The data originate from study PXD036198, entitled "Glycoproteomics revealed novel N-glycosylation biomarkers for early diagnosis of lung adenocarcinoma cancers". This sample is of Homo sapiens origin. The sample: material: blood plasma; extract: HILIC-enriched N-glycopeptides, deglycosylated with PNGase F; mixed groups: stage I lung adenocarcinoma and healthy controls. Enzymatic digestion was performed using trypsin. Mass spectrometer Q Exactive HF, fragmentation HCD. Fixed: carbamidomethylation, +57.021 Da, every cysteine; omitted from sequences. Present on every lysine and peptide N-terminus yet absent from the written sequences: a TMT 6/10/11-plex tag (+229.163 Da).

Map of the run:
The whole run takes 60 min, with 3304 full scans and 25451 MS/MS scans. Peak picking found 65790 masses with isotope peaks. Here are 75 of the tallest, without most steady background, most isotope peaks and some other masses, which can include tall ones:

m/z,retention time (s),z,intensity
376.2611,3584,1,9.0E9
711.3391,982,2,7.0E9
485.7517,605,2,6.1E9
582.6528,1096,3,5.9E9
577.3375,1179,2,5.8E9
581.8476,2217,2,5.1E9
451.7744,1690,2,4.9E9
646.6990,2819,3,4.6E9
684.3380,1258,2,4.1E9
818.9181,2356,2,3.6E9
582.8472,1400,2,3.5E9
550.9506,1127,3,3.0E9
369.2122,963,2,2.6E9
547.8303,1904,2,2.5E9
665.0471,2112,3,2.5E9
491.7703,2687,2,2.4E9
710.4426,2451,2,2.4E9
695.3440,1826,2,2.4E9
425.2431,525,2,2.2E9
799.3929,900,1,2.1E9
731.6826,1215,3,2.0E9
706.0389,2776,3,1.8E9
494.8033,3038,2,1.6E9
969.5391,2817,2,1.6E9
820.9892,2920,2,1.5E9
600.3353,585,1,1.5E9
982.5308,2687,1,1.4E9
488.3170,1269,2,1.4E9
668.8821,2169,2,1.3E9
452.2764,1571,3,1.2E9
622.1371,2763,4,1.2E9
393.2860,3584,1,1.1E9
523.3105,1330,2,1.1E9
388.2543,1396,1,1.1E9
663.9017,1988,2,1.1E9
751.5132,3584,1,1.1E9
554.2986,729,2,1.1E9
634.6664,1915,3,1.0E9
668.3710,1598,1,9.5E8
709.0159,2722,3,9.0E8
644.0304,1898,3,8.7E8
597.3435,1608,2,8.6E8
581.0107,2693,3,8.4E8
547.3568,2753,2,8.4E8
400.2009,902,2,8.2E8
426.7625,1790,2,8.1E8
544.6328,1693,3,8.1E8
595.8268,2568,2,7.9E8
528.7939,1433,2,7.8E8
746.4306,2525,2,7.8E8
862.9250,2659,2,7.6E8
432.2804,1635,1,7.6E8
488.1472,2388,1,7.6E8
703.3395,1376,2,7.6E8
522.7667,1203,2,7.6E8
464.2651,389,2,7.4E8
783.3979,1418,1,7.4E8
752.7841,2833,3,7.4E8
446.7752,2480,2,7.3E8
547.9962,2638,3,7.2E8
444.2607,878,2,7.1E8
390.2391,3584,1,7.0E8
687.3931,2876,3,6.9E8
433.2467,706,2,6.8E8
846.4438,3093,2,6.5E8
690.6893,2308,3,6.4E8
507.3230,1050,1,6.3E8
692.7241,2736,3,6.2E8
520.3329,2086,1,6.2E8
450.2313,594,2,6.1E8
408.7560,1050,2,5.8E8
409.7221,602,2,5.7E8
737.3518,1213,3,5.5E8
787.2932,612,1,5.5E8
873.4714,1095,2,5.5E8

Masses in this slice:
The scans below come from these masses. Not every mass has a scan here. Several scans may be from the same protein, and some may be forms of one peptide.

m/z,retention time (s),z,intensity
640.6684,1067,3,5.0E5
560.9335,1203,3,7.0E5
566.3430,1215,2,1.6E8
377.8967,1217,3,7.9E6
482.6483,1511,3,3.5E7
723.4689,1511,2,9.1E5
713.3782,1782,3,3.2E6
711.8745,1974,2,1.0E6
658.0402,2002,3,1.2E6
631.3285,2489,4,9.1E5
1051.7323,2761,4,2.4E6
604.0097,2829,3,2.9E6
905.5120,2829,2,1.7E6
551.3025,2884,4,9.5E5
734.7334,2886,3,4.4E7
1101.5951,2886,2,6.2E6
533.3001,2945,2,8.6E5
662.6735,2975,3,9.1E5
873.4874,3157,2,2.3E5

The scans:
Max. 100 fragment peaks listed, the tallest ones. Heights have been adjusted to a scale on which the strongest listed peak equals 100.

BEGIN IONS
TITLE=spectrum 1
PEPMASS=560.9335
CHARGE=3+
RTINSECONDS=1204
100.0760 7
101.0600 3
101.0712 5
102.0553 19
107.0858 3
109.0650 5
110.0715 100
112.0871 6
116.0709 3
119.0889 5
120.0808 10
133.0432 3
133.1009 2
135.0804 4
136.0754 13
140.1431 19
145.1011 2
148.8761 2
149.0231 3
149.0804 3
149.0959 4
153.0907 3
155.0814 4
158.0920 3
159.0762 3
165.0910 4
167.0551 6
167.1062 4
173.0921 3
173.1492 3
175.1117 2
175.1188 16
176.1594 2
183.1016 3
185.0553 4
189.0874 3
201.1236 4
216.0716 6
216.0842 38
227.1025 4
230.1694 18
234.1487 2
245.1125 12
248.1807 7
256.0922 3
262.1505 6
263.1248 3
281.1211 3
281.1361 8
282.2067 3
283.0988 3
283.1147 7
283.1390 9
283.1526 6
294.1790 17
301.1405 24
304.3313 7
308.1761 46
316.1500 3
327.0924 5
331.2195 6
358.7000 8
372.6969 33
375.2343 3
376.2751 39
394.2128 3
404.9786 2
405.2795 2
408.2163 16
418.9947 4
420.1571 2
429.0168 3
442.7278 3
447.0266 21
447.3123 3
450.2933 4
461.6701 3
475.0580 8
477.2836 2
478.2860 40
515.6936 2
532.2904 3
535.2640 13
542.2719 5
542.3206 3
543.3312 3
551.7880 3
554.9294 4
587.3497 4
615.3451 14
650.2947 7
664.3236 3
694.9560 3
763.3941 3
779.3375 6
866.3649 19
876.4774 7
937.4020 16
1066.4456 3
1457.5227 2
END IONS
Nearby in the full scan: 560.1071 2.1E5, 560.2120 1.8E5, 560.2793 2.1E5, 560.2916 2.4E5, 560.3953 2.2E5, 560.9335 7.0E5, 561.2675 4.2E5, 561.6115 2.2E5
Leading candidate: TFHEASEDCISR
Chance of being right: 0.99
Source protein: Tetranectin (CLEC3B, P05452)
Marked peaks: 110.0715 [Imm-H], 308.1761 [b3++], 478.2860 [b2], 372.6969 [b4++], 866.3649 [y7], 102.0553 [Imm-E], 230.1694 [whole tag], 175.1188 [y1], 937.4020 [y8], 408.2163 [b5++], 615.3451 [b3], 535.2640 [y4], 120.0808 [Imm-F], 650.2947 [y5], 779.3375 [y6], 262.1505 [y2], 331.2195 [b1], 112.0871 [Imm-R-NH3], 554.9294 [p-H2O+++], 201.1236 [internal IS], 587.3497 [a3], 450.2933 [a2], 158.0920 [y1-NH3], 1066.4456 [y9], 375.2343 [y3], 159.0762 [internal AS], 133.0432 [Imm-C(cam)], 442.7278 [b6-H2O++]

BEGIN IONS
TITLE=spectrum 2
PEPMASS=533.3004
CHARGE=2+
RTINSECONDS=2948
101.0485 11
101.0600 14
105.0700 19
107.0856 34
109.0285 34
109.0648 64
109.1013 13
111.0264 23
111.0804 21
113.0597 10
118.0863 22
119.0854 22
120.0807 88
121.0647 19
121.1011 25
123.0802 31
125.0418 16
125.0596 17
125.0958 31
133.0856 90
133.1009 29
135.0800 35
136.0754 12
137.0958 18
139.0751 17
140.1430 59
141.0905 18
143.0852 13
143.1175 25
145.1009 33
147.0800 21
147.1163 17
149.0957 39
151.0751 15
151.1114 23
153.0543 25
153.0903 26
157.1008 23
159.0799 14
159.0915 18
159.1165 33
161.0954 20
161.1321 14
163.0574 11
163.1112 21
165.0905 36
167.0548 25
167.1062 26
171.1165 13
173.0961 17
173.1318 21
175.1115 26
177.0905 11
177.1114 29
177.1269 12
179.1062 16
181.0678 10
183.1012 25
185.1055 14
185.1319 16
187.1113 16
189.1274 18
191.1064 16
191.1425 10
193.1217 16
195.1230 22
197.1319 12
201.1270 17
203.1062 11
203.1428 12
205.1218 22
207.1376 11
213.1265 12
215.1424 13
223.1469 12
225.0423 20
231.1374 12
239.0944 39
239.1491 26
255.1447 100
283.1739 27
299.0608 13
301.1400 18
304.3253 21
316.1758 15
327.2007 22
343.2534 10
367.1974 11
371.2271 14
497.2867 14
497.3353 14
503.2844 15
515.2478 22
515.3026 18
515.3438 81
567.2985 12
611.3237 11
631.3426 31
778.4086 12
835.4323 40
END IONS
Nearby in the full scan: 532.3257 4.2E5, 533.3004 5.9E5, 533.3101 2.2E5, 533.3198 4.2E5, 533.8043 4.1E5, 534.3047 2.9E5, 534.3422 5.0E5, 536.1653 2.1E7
Leading candidate: ICQFGIV
Chance of being right: 0.75
Source protein: Tetranectin (CLEC3B, P05452), if the peptide is right
Marked peaks: 120.0807 [Imm-F], 835.4323 [b5], 631.3426 [b3], 118.0863 [y1], 503.2844 [b2], 778.4086 [b4], 343.2534 [b1]

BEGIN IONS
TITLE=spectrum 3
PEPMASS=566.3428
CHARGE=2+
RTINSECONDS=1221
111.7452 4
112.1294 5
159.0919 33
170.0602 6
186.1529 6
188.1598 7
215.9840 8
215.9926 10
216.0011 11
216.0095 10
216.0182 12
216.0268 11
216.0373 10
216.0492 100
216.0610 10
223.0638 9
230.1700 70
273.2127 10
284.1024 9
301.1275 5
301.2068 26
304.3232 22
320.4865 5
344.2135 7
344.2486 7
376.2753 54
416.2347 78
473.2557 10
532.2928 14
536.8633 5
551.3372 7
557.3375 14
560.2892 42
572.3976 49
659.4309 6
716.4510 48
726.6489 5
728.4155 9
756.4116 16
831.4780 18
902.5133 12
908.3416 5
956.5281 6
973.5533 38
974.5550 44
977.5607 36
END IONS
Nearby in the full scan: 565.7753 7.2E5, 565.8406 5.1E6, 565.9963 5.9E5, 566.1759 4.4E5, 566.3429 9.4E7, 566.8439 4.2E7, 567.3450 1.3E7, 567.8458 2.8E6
Leading candidate: ADGSPVK
Chance of being right: 0.95
Source protein: Immunoglobulin lambda-1 light chain (P0DOX8) (or a close relative)
Marked peaks: 416.2347 [b2], 230.1700 [whole tag], 376.2753 [y1], 572.3976 [y3], 716.4510 [y5], 560.2892 [b4], 301.2068 [b1], 831.4780 [y6], 756.4116 [b6], 557.3375 [p-H2O++], 532.2928 [a4], 273.2127 [a1], 473.2557 [b3], 728.4155 [a6], 659.4309 [y4]

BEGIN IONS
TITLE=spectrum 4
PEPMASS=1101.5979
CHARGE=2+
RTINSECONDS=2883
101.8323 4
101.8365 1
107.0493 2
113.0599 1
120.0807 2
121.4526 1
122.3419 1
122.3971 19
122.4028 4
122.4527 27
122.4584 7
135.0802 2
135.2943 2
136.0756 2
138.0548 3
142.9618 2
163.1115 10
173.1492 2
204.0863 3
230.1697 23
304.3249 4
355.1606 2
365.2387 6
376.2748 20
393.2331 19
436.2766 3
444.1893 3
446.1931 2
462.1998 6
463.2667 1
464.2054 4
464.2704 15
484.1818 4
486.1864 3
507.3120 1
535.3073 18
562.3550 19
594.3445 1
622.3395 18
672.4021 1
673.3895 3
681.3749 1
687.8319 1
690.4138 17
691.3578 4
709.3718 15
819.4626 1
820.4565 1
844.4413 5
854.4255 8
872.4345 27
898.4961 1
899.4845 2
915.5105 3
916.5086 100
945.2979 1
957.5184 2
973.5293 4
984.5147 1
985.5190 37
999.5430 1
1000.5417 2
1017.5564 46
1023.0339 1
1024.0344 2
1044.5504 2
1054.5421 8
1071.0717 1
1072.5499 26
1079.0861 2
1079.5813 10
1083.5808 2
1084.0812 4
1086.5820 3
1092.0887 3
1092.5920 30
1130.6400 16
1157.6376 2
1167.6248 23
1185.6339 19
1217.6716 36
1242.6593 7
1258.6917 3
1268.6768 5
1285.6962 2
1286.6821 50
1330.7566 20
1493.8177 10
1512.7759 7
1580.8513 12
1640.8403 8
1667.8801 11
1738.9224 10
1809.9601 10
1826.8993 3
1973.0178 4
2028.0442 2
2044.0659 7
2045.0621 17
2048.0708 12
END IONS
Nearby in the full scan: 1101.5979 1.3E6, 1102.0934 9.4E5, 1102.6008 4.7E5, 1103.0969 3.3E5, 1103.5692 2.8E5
Leading candidate: YAASSYLSLTPEQWK
Chance of being right: 0.99
Source protein: Immunoglobulin lambda-1 light chain (P0DOX8) (or a close relative)
Marked peaks: 916.5086 [y5], 1286.6821 [b10], 1017.5564 [y6], 985.5190 [b7], 1217.6716 [y8], 1092.5920 [p-H2O++], 872.4345 [b6], 1072.5499 [b8], 1167.6248 [b9-H2O], 230.1697 [whole tag], 376.2748 [y1], 1330.7566 [y9], 1185.6339 [b9], 393.2331 [b1], 562.3550 [y2], 535.3073 [b3], 622.3395 [b4], 690.4138 [y3], 1130.6400 [y7], 464.2704 [b2], 709.3718 [b5], 1580.8513 [y11], 1667.8801 [y12], 1738.9224 [y13], 1809.9601 [y14], 1493.8177 [y10], 854.4255 [b6-H2O], 1054.5421 [b8-H2O], 1640.8403 [b13], 1512.7759 [b12], 365.2387 [a1], 844.4413 [a6], 1268.6768 [b10-H2O], 691.3578 [b5-H2O], 1826.8993 [b14], 1258.6917 [a10], 444.1893 [internal EQW], 673.3895 [y3-NH3], 436.2766 [a2], 1157.6376 [a9], 957.5184 [a7], 355.1606 [internal PEQ], 899.4845 [y5-NH3], 136.0756 [Imm-Y], 1044.5504 [a8], 594.3445 [a4], 507.3120 [a3], 681.3749 [a5], 999.5430 [y6-H2O], 898.4961 [y5-H2O], 672.4021 [y3-H2O], 819.4626 [y4]

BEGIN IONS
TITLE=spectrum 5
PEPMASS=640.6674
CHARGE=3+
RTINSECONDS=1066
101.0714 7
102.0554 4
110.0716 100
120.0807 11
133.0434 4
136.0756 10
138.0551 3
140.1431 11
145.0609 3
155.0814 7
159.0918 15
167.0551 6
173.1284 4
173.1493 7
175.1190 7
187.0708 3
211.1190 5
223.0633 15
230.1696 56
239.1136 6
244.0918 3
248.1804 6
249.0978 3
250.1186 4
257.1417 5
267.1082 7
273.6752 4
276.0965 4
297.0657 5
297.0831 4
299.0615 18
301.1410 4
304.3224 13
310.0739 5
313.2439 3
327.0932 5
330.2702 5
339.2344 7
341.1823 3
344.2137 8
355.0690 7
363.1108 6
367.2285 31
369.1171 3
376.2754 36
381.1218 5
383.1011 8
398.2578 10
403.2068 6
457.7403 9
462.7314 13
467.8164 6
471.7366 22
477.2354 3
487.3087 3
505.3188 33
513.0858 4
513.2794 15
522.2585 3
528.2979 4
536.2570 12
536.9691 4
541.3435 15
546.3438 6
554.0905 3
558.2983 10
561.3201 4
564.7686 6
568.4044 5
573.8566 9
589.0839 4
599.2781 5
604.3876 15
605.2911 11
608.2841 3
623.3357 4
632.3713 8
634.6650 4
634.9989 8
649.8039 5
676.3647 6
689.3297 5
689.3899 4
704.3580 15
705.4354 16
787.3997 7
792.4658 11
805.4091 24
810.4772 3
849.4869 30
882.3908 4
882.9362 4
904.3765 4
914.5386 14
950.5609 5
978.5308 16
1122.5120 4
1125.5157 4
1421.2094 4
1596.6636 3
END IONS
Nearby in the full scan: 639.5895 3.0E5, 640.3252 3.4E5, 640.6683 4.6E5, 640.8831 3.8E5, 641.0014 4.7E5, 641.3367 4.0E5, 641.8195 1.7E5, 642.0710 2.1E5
Leading candidate: SCQVTHEGSTVEK
Chance of being right: 0.99
Source protein: Immunoglobulin lambda-1 light chain (P0DOX8) (or a close relative)
Marked peaks: 110.0716 [Imm-H], 230.1696 [whole tag], 376.2754 [y1], 505.3188 [y2], 849.4869 [y6], 805.4091 [b5], 471.7366 [b6++], 705.4354 [y4], 978.5308 [y7], 704.3580 [b4], 604.3876 [y3], 462.7314 [b6-H2O++], 536.2570 [b7++], 605.2911 [b3], 792.4658 [y5], 558.2983 [y8++], 344.2137 [y4-H2O++], 634.9989 [p-H2O+++ M+1], 101.0714 [Imm-Q], 787.3997 [b5-H2O], 267.1082 [internal HE], 239.1136 [internal TH], 564.7686 [b8++], 676.3647 [a4], 211.1190 [internal TH-CO], 599.2781 [b9-H2O++], 649.8039 [b10-H2O++], 102.0554 [Imm-E], 133.0434 [Imm-C(cam)], 634.6650 [p-H2O+++], 249.0978 [internal HE-H2O], 187.0708 [internal EG], 487.3087 [y2-H2O], 608.2841 [b9++], 477.2354 [b2], 145.0609 [internal GS]

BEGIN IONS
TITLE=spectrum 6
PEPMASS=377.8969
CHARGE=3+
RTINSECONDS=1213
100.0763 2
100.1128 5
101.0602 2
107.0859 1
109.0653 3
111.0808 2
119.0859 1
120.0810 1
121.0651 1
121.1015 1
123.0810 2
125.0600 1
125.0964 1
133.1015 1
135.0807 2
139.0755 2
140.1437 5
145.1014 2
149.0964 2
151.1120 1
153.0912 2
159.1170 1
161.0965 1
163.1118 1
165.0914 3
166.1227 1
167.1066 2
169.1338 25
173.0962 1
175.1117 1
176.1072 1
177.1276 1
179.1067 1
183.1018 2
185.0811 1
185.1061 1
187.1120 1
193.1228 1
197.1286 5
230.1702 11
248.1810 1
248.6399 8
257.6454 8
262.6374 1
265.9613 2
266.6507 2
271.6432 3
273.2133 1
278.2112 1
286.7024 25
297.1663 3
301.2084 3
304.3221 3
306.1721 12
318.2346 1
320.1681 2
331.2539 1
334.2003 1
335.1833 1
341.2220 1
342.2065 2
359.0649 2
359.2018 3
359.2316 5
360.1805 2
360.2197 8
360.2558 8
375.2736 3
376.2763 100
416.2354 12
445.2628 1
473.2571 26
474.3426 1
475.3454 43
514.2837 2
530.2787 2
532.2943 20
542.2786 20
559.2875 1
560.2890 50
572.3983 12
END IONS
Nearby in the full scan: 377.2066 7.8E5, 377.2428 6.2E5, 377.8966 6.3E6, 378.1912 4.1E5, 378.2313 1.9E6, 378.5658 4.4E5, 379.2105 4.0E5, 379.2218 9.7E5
The same neutral mass as scan 3, in a different charge state and at about the same time. Shared peaks include that scan's b1, b2, b3, b4, y1 and y3.
Leading candidate: ADGSPVK
Chance of being right: 0.95
Source protein: Immunoglobulin lambda-1 light chain (P0DOX8) (or a close relative)
Marked peaks: 376.2763 [y1], 560.2890 [b4], 475.3454 [y2], 473.2571 [b3], 169.1338 [internal PV-CO], 286.7024 [y3++], 542.2786 [b4-H2O], 532.2943 [a4], 572.3983 [y3], 416.2354 [b2], 230.1702 [whole tag], 197.1286 [internal PV], 301.2084 [b1], 445.2628 [a3], 273.2133 [a1]

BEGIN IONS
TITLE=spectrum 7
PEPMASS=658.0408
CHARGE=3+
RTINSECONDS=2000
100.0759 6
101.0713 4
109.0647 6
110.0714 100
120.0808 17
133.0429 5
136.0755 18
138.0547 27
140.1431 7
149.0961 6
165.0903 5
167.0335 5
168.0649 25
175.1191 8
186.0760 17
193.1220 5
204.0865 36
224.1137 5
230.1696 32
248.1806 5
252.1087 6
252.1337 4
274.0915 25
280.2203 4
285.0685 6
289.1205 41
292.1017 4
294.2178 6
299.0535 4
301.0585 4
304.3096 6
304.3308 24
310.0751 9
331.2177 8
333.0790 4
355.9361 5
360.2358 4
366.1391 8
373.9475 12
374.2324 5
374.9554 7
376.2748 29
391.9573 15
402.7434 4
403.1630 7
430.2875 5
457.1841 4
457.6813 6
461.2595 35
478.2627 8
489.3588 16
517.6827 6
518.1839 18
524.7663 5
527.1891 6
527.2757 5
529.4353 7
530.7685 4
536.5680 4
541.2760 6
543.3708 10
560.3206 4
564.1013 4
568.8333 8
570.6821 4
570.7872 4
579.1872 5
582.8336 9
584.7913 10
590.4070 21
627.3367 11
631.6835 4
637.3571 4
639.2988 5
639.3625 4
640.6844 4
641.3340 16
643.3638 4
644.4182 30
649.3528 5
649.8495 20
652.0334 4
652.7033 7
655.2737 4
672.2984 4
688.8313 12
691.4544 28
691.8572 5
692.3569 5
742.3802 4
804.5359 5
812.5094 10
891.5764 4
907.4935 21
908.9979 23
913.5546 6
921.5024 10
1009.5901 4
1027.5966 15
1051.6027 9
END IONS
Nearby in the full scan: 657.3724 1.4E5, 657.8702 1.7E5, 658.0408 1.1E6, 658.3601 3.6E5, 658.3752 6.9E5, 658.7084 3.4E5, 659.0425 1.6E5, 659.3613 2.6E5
Leading candidate: KCGN[Deamidated]CSLTTLK with an M+2 precursor
Chance of being right: 0.85
Could also be: KCGNCSLTTLK with an M+3 precursor, 0.05
The extra dalton could be deamidation or an isotope peak.
Source protein: Selenoprotein P (SELENOP, P49908)
Marked peaks under the best match: 230.1696 [whole tag], 376.2748 [y1], 691.4544 [y4], 590.4070 [y3], 489.3588 [y2], 1051.6027 [y7], 294.2178 [b1++], 133.0429 [Imm-C(cam)], 804.5359 [y5], 374.2324 [b2++], 402.7434 [b3++], 891.5764 [y6]

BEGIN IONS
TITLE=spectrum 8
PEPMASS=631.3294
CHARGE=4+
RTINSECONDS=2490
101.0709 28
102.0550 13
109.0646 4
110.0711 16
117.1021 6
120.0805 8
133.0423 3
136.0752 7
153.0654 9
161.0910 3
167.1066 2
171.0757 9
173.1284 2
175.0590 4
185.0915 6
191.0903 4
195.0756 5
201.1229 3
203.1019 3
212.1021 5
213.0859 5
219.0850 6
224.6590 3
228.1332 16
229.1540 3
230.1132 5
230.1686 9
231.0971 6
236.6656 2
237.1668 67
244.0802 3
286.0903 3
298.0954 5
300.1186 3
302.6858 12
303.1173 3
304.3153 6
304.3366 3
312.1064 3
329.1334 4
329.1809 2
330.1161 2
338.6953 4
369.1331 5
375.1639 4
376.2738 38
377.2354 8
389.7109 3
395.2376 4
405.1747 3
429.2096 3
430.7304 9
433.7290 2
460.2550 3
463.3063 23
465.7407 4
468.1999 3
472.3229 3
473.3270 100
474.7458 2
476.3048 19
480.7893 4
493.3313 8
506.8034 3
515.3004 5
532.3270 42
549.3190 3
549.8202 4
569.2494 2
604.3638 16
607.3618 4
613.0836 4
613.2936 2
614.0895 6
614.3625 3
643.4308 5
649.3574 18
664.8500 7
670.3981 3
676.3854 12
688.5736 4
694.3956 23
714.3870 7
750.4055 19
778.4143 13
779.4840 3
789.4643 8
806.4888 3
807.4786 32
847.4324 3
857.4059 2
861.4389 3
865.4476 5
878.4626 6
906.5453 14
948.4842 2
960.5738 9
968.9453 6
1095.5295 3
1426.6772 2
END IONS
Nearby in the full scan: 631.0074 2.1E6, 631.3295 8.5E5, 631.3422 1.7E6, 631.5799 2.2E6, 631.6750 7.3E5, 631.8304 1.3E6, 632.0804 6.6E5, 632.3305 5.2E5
Leading candidate: FVQGN[Deamidated]STEVACHPGYGLPK with an M+2 precursor
Chance of being right: 0.75
Could also be: FVQGNSTEVACHPGYGLPK with an M+3 precursor, 0.15
The extra dalton could be deamidation or an isotope peak.
Source protein: Complement factor H-related protein 3 (CFHR3, Q02985)
Marked peaks under the best match: 473.3270 [y2], 237.1668 [y2++], 376.2738 [y1], 101.0709 [Imm-Q], 476.3048 [b2], 604.3638 [b3], 110.0711 [Imm-H], 102.0550 [Imm-E], 960.5738 [y7], 230.1686 [whole tag], 120.0805 [Imm-F], 377.2354 [b1], 789.4643 [y5-NH3], 664.8500 [y10++], 136.0752 [Imm-Y], 714.3870 [y11++], 369.1331 [internal ACH], 643.4308 [y4], 549.8202 [y8++ M+1], 480.7893 [y7++], 395.2376 [y5-NH3++], 375.1639 [internal PGYG], 549.3190 [y8++], 806.4888 [y5], 133.0423 [Imm-C(cam)], 468.1999 [internal VACH]

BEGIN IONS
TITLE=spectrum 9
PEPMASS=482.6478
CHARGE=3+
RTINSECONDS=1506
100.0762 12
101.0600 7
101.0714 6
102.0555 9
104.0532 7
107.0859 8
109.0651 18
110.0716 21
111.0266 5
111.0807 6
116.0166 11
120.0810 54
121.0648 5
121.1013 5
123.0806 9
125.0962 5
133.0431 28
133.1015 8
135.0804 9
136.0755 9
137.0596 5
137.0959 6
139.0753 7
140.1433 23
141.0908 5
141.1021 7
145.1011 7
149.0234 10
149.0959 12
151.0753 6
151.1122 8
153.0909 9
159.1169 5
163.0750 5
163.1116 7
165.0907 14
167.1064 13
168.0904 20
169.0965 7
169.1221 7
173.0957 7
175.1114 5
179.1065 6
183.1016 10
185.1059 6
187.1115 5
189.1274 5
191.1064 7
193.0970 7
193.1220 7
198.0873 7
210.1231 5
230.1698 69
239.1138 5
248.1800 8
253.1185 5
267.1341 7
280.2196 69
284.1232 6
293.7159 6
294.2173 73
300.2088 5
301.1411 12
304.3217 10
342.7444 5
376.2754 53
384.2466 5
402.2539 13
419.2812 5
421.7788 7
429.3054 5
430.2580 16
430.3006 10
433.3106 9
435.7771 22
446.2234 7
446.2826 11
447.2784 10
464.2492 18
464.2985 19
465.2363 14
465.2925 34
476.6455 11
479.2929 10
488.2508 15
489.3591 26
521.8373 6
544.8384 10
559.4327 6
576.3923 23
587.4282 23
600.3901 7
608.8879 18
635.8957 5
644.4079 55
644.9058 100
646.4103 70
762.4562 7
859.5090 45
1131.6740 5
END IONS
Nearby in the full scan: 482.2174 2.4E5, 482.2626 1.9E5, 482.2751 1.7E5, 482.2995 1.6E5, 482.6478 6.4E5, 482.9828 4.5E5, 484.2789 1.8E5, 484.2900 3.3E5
Leading candidate: KPGESLK
Chance of being right: 0.85
Source protein: Immunoglobulin heavy variable 5-51 (IGHV5-51, A0A0C4DH38)
Marked peaks: 294.2173 [b1++], 230.1698 [whole tag], 376.2754 [y1], 859.5090 [y6], 489.3591 [y2], 576.3923 [y3], 587.4282 [b1], 435.7771 [b4++], 430.2580 [y6++], 476.6455 [p-H2O+++], 479.2929 [b5++], 102.0555 [Imm-E], 762.4562 [y5], 559.4327 [a1], 284.1232 [internal PGE], 342.7444 [b2++]

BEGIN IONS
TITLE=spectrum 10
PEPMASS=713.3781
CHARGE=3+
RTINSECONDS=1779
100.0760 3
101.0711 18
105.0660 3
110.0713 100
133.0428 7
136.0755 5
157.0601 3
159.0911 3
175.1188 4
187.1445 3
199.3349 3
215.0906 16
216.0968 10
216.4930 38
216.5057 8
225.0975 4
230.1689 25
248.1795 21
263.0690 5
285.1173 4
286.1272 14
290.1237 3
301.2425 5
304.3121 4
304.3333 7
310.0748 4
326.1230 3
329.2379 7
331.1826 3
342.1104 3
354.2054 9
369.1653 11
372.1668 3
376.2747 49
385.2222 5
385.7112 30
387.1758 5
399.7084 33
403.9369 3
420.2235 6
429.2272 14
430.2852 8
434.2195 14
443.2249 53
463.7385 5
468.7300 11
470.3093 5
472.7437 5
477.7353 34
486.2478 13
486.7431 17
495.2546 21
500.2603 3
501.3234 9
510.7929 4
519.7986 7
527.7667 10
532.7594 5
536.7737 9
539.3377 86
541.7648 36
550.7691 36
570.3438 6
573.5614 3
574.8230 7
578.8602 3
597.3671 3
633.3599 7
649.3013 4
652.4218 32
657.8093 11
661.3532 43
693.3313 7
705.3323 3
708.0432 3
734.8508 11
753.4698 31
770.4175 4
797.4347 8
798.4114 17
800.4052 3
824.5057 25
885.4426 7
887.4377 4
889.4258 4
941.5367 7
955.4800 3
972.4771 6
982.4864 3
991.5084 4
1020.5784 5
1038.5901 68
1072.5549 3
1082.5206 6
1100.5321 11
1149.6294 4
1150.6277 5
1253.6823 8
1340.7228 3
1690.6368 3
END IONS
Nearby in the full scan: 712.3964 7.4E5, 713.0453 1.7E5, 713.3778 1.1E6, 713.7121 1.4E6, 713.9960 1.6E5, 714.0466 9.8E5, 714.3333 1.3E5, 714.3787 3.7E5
Leading candidate: VTACHSSQPN[Deamidated]ATLYK with an M+2 precursor
Chance of being right: 0.85
Source protein: Thyroxine-binding globulin (SERPINA7, P05543)
Marked peaks: 110.0713 [Imm-H], 539.3377 [y2], 443.2249 [b6++], 376.2747 [y1], 661.3532 [b4], 541.7648 [b8-H2O++], 550.7691 [b8++], 477.7353 [b7-H2O++], 399.7084 [b5++], 652.4218 [y3], 753.4698 [y4], 230.1689 [whole tag], 824.5057 [y5], 101.0711 [Imm-Q], 798.4114 [b5], 486.7431 [b7++], 434.2195 [b6-H2O++], 1100.5321 [b8], 216.0968 [internal SQ], 501.3234 [b3], 430.2852 [b2], 633.3599 [a4], 329.2379 [b1], 133.0428 [Imm-C(cam)], 885.4426 [b6], 972.4771 [b7], 1082.5206 [b8-H2O], 136.0755 [Imm-Y], 301.2425 [a1], 225.0975 [internal HS], 770.4175 [a5]

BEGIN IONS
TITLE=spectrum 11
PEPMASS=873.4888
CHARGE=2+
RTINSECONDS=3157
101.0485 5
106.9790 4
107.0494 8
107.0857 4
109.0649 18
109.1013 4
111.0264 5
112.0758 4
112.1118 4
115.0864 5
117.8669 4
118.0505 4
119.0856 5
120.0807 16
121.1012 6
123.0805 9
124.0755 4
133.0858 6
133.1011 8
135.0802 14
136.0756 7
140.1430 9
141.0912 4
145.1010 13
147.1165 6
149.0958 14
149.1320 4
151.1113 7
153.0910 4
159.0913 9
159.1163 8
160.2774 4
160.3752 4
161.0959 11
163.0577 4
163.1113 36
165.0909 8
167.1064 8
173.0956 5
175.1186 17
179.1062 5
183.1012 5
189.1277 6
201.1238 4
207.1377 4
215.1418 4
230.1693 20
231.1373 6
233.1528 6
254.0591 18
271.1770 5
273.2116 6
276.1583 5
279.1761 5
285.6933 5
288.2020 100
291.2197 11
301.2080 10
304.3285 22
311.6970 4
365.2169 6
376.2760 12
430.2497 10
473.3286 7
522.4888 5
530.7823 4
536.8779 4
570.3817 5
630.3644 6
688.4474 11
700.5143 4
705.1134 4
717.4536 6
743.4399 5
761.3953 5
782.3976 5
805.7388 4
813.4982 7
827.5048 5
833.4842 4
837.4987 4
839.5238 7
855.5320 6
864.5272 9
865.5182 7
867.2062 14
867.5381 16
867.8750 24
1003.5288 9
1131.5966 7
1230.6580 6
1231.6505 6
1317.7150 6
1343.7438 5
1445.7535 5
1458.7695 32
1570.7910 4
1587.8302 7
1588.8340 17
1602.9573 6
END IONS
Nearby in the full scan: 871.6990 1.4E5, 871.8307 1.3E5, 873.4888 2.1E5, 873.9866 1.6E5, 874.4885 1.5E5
Leading candidate: AEISMLEGAVLDIR
Chance of being right: 0.99
Source protein: Glutathione S-transferase class-mu 26 kDa isozyme (P08515, Schistosoma japonicum)
Marked peaks: 288.2020 [y2], 1458.7695 [b12], 230.1693 [whole tag], 175.1186 [y1], 301.2080 [b1], 430.2497 [b2], 1003.5288 [b7], 1131.5966 [b9], 630.3644 [b4], 1231.6505 [b10 M+1], 1230.6580 [b10], 273.2116 [a1], 1343.7438 [b11], 1445.7535 [y13], 271.1770 [y2-NH3], 743.4399 [y7]

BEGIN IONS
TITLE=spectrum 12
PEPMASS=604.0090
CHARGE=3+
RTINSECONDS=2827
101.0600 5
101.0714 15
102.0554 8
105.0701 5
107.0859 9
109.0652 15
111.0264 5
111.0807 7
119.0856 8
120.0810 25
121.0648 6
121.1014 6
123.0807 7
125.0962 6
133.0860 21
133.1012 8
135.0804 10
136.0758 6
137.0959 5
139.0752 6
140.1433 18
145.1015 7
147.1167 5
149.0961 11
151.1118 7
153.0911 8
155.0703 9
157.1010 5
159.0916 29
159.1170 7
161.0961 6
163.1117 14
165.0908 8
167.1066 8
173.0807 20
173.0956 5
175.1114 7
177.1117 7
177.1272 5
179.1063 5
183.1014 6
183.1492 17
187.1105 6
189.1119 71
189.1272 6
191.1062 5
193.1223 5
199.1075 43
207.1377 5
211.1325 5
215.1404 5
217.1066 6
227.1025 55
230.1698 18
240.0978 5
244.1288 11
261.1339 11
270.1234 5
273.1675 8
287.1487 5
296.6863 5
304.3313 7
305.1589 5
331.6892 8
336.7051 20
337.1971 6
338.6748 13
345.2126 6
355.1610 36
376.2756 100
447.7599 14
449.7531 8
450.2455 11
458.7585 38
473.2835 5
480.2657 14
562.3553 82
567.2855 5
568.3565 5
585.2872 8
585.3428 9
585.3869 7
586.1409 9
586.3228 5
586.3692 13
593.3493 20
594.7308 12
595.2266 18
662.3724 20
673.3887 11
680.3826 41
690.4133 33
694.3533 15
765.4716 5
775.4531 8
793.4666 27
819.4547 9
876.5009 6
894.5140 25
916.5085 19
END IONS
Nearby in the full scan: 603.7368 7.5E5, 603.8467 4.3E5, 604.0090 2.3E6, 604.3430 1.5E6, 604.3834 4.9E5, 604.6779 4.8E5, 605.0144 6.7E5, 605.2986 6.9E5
Relative to scan 4, this peptide measures about 392.18 Da lighter. The peaks in common include scan 4's y1, y2, y3, y4 and y5. Moved by the same mass: scan 4's b6 to 480.2657 (b2 here), b7 to 593.3493 (b3 here), b8 to 680.3826 (b4 here), b9 to 793.4666 (b5 here), b10 to 894.5140 (b6 here).
Leading candidate: SYLSLTPEQWK
Chance of being right: 0.99
Source protein: Immunoglobulin lambda-1 light chain (P0DOX8) (or a close relative)
Marked peaks: 376.2756 [y1], 562.3553 [y2], 680.3826 [b4], 458.7585 [y5++], 355.1610 [internal PEQ], 690.4133 [y3], 159.0916 [Imm-W], 793.4666 [b5], 894.5140 [b6], 662.3724 [b4-H2O], 593.3493 [b3], 916.5085 [y5], 230.1698 [whole tag], 101.0714 [Imm-Q], 480.2657 [b2], 450.2455 [y5-NH3++], 673.3887 [y3-NH3], 819.4547 [y4], 273.1675 [y2-NH3++], 775.4531 [b5-H2O], 449.7531 [y5-H2O++], 102.0554 [Imm-E], 136.0758 [Imm-Y], 337.1971 [y3-NH3++], 876.5009 [b6-H2O], 765.4716 [a5]

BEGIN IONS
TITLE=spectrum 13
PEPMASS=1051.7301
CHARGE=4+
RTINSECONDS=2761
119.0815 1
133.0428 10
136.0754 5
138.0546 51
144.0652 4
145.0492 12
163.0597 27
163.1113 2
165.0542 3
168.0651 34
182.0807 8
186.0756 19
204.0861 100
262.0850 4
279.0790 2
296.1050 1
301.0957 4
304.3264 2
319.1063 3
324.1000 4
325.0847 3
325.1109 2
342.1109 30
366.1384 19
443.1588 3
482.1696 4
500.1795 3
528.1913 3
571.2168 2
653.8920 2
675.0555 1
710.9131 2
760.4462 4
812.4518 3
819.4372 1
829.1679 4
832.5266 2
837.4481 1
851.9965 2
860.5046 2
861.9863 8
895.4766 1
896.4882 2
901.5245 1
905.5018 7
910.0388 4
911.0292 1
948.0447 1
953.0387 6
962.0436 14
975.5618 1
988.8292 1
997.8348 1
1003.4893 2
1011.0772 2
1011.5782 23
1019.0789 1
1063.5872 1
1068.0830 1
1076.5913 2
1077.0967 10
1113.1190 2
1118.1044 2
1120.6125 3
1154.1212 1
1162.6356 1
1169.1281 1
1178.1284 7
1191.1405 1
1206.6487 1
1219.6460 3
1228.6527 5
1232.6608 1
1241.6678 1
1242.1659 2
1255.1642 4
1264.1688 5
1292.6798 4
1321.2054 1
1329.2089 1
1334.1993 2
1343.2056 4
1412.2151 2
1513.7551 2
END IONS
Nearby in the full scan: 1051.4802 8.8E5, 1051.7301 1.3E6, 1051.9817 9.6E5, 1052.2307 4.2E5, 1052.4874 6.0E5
Leading candidate: STGKPTLYN[Glycan:HexNAc2Hex6]VSLVMSDTAGTCY with an M+2 precursor
Chance of being right: 0.90
Source protein: Immunoglobulin mu heavy chain (P0DOX6)
Marked peaks: 204.0861 [HexNAc], 138.0546 [HexNAc fragment], 168.0651 [HexNAc-2H2O], 342.1109 [y2], 366.1384 [HexHexNAc], 186.0756 [HexNAc-H2O], 133.0428 [Imm-C(cam)], 1077.0967 [b16++ M+1], 182.0807 [y1], 136.0754 [Imm-Y], 144.0652 [HexNAc fragment], 482.1696 [y4-H2O], 301.0957 [internal GTC-H2O], 910.0388 [b13++], 324.1000 [y2-H2O], 262.0850 [internal TC], 760.4462 [b10++], 500.1795 [y4], 319.1063 [internal GTC], 528.1913 [Hex2HexNAc], 443.1588 [y3], 1513.7551 [Y1++], 1242.1659 [b20++ M+1], 832.5266 [b4], 1076.5913 [b16++], 1118.1044 [b17-H2O++], 860.5046 [b12++], 571.2168 [y5], 1412.2151 [Y0++], 653.8920 [b8++], 851.9965 [b12-NH3++], 710.9131 [b9++], 975.5618 [b14++], 1191.1405 [b19++], 1232.6608 [b20-H2O++], 1241.6678 [b20++], 901.5245 [b13-NH3++], 1068.0830 [b16-NH3++], 1162.6356 [b18++], 1154.1212 [b18-NH3++], 1019.0789 [b15++]

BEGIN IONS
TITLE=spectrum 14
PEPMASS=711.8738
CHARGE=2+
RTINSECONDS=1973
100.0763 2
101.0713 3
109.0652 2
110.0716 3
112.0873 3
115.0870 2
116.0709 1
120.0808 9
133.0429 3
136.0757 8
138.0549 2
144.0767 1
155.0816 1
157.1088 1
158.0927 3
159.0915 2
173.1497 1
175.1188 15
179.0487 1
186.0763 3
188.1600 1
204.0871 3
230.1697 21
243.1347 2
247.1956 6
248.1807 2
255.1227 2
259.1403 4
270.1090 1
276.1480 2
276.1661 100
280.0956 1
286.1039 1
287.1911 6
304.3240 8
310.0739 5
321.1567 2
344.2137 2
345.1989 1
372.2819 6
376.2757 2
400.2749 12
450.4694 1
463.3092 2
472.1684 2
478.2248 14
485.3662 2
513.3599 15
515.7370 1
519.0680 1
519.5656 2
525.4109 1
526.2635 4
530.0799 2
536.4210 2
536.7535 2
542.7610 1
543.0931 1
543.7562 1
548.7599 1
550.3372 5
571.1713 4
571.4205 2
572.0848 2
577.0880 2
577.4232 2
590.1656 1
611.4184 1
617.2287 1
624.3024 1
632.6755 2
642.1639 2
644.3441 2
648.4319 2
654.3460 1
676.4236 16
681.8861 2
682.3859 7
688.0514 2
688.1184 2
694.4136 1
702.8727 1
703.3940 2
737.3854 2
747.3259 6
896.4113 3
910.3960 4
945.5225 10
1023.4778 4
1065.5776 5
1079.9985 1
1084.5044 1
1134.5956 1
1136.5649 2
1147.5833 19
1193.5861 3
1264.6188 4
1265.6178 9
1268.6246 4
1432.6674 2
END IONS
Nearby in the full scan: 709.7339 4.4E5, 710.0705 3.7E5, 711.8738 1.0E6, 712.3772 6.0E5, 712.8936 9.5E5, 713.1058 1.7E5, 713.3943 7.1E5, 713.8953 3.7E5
Leading candidate: GIIYPGDSDTR
Chance of being right: 0.99
Source protein: Immunoglobulin heavy variable 5-51 (IGHV5-51, A0A0C4DH38)
Marked peaks: 276.1661 [y2], 230.1697 [whole tag], 1147.5833 [b9], 676.4236 [b4], 175.1188 [y1], 513.3599 [b3], 478.2248 [y4], 400.2749 [b2], 945.5225 [b7], 136.0757 [Imm-Y], 287.1911 [b1], 747.3259 [y7], 372.2819 [a2], 1023.4778 [y9], 910.3960 [y8], 259.1403 [y2-NH3], 158.0927 [y1-NH3], 112.0873 [Imm-R-NH3], 648.4319 [a4], 472.1684 [internal PGDSD], 485.3662 [a3], 1136.5649 [y10], 157.1088 [y1-H2O], 702.8727 [p-H2O++], 270.1090 [internal PGD], 155.0816 [internal PG]

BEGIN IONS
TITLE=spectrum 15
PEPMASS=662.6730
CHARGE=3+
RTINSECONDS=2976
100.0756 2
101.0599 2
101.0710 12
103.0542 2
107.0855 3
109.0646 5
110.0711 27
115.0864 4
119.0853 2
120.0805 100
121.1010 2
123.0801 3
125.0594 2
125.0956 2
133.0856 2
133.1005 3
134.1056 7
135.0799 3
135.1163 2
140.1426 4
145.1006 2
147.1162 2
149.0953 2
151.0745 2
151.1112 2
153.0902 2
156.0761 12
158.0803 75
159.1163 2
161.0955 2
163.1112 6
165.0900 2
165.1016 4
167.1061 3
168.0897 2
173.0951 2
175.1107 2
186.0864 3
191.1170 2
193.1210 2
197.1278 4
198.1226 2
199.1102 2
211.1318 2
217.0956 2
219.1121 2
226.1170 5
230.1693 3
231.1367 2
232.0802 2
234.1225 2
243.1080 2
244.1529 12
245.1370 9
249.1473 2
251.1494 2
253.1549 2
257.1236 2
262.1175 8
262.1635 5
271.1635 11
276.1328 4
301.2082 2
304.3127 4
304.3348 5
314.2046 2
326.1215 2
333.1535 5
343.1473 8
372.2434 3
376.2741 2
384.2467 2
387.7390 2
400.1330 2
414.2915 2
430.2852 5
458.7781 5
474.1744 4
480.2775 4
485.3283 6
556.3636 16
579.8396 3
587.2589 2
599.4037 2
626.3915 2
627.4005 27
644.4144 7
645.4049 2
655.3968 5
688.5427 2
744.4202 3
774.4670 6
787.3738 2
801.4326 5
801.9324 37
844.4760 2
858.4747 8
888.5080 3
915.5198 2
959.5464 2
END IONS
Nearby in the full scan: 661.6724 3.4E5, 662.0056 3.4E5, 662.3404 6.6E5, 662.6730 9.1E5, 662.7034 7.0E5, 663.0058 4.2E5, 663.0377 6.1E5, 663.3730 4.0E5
Leading candidate: not identified

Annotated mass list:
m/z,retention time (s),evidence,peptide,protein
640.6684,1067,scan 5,SCQVTHEGSTVEK,Immunoglobulin lambda-1 light chain (P0DOX8) (or a close relative)
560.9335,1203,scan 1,TFHEASEDCISR,CLEC3B
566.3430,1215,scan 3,ADGSPVK,Immunoglobulin lambda-1 light chain (P0DOX8) (or a close relative)
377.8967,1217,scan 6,ADGSPVK,Immunoglobulin lambda-1 light chain (P0DOX8) (or a close relative)
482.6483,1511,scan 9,KPGESLK,IGHV5-51
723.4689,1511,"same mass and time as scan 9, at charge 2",KPGESLK,IGHV5-51
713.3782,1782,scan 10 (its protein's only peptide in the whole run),VTACHSSQPN[Deamidated]ATLYK with an M+2 precursor,SERPINA7 (rests on one peptide)
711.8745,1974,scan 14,GIIYPGDSDTR,IGHV5-51
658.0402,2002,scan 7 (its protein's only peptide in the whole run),KCGN[Deamidated]CSLTTLK with an M+2 precursor,SELENOP (rests on one peptide)
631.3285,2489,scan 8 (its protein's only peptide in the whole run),FVQGN[Deamidated]STEVACHPGYGLPK with an M+2 precursor (uncertain),CFHR3 (rests on one peptide)
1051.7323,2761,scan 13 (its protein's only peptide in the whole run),STGKPTLYN[Glycan:HexNAc2Hex6]VSLVMSDTAGTCY with an M+2 precursor,Immunoglobulin mu heavy chain (P0DOX6) (rests on one peptide)
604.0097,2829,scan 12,SYLSLTPEQWK,Immunoglobulin lambda-1 light chain (P0DOX8) (or a close relative)
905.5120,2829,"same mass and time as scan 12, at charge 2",SYLSLTPEQWK,Immunoglobulin lambda-1 light chain (P0DOX8) (or a close relative)
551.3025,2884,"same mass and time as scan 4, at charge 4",YAASSYLSLTPEQWK,Immunoglobulin lambda-1 light chain (P0DOX8) (or a close relative)
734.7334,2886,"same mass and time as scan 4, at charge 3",YAASSYLSLTPEQWK,Immunoglobulin lambda-1 light chain (P0DOX8) (or a close relative)
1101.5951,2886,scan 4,YAASSYLSLTPEQWK,Immunoglobulin lambda-1 light chain (P0DOX8) (or a close relative)
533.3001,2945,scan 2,ICQFGIV (uncertain),"CLEC3B, if the peptide is right"
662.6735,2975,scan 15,unknown,-
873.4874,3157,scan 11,AEISMLEGAVLDIR,Glutathione S-transferase class-mu 26 kDa isozyme (P08515)

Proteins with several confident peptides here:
- Scans 3, 4, 5, 6 and 12: 4 peptides of Immunoglobulin lambda-1 light chain (P0DOX8). These scans cover residues 154-160, 176-190 and 196-208 of its 216 residues. Each could also come from a close relative.
- Scans 9 and 14: 2 peptides of Immunoglobulin heavy variable 5-51 (IGHV5-51, A0A0C4DH38). These scans cover residues 32-38 and 68-78 of its 117 residues.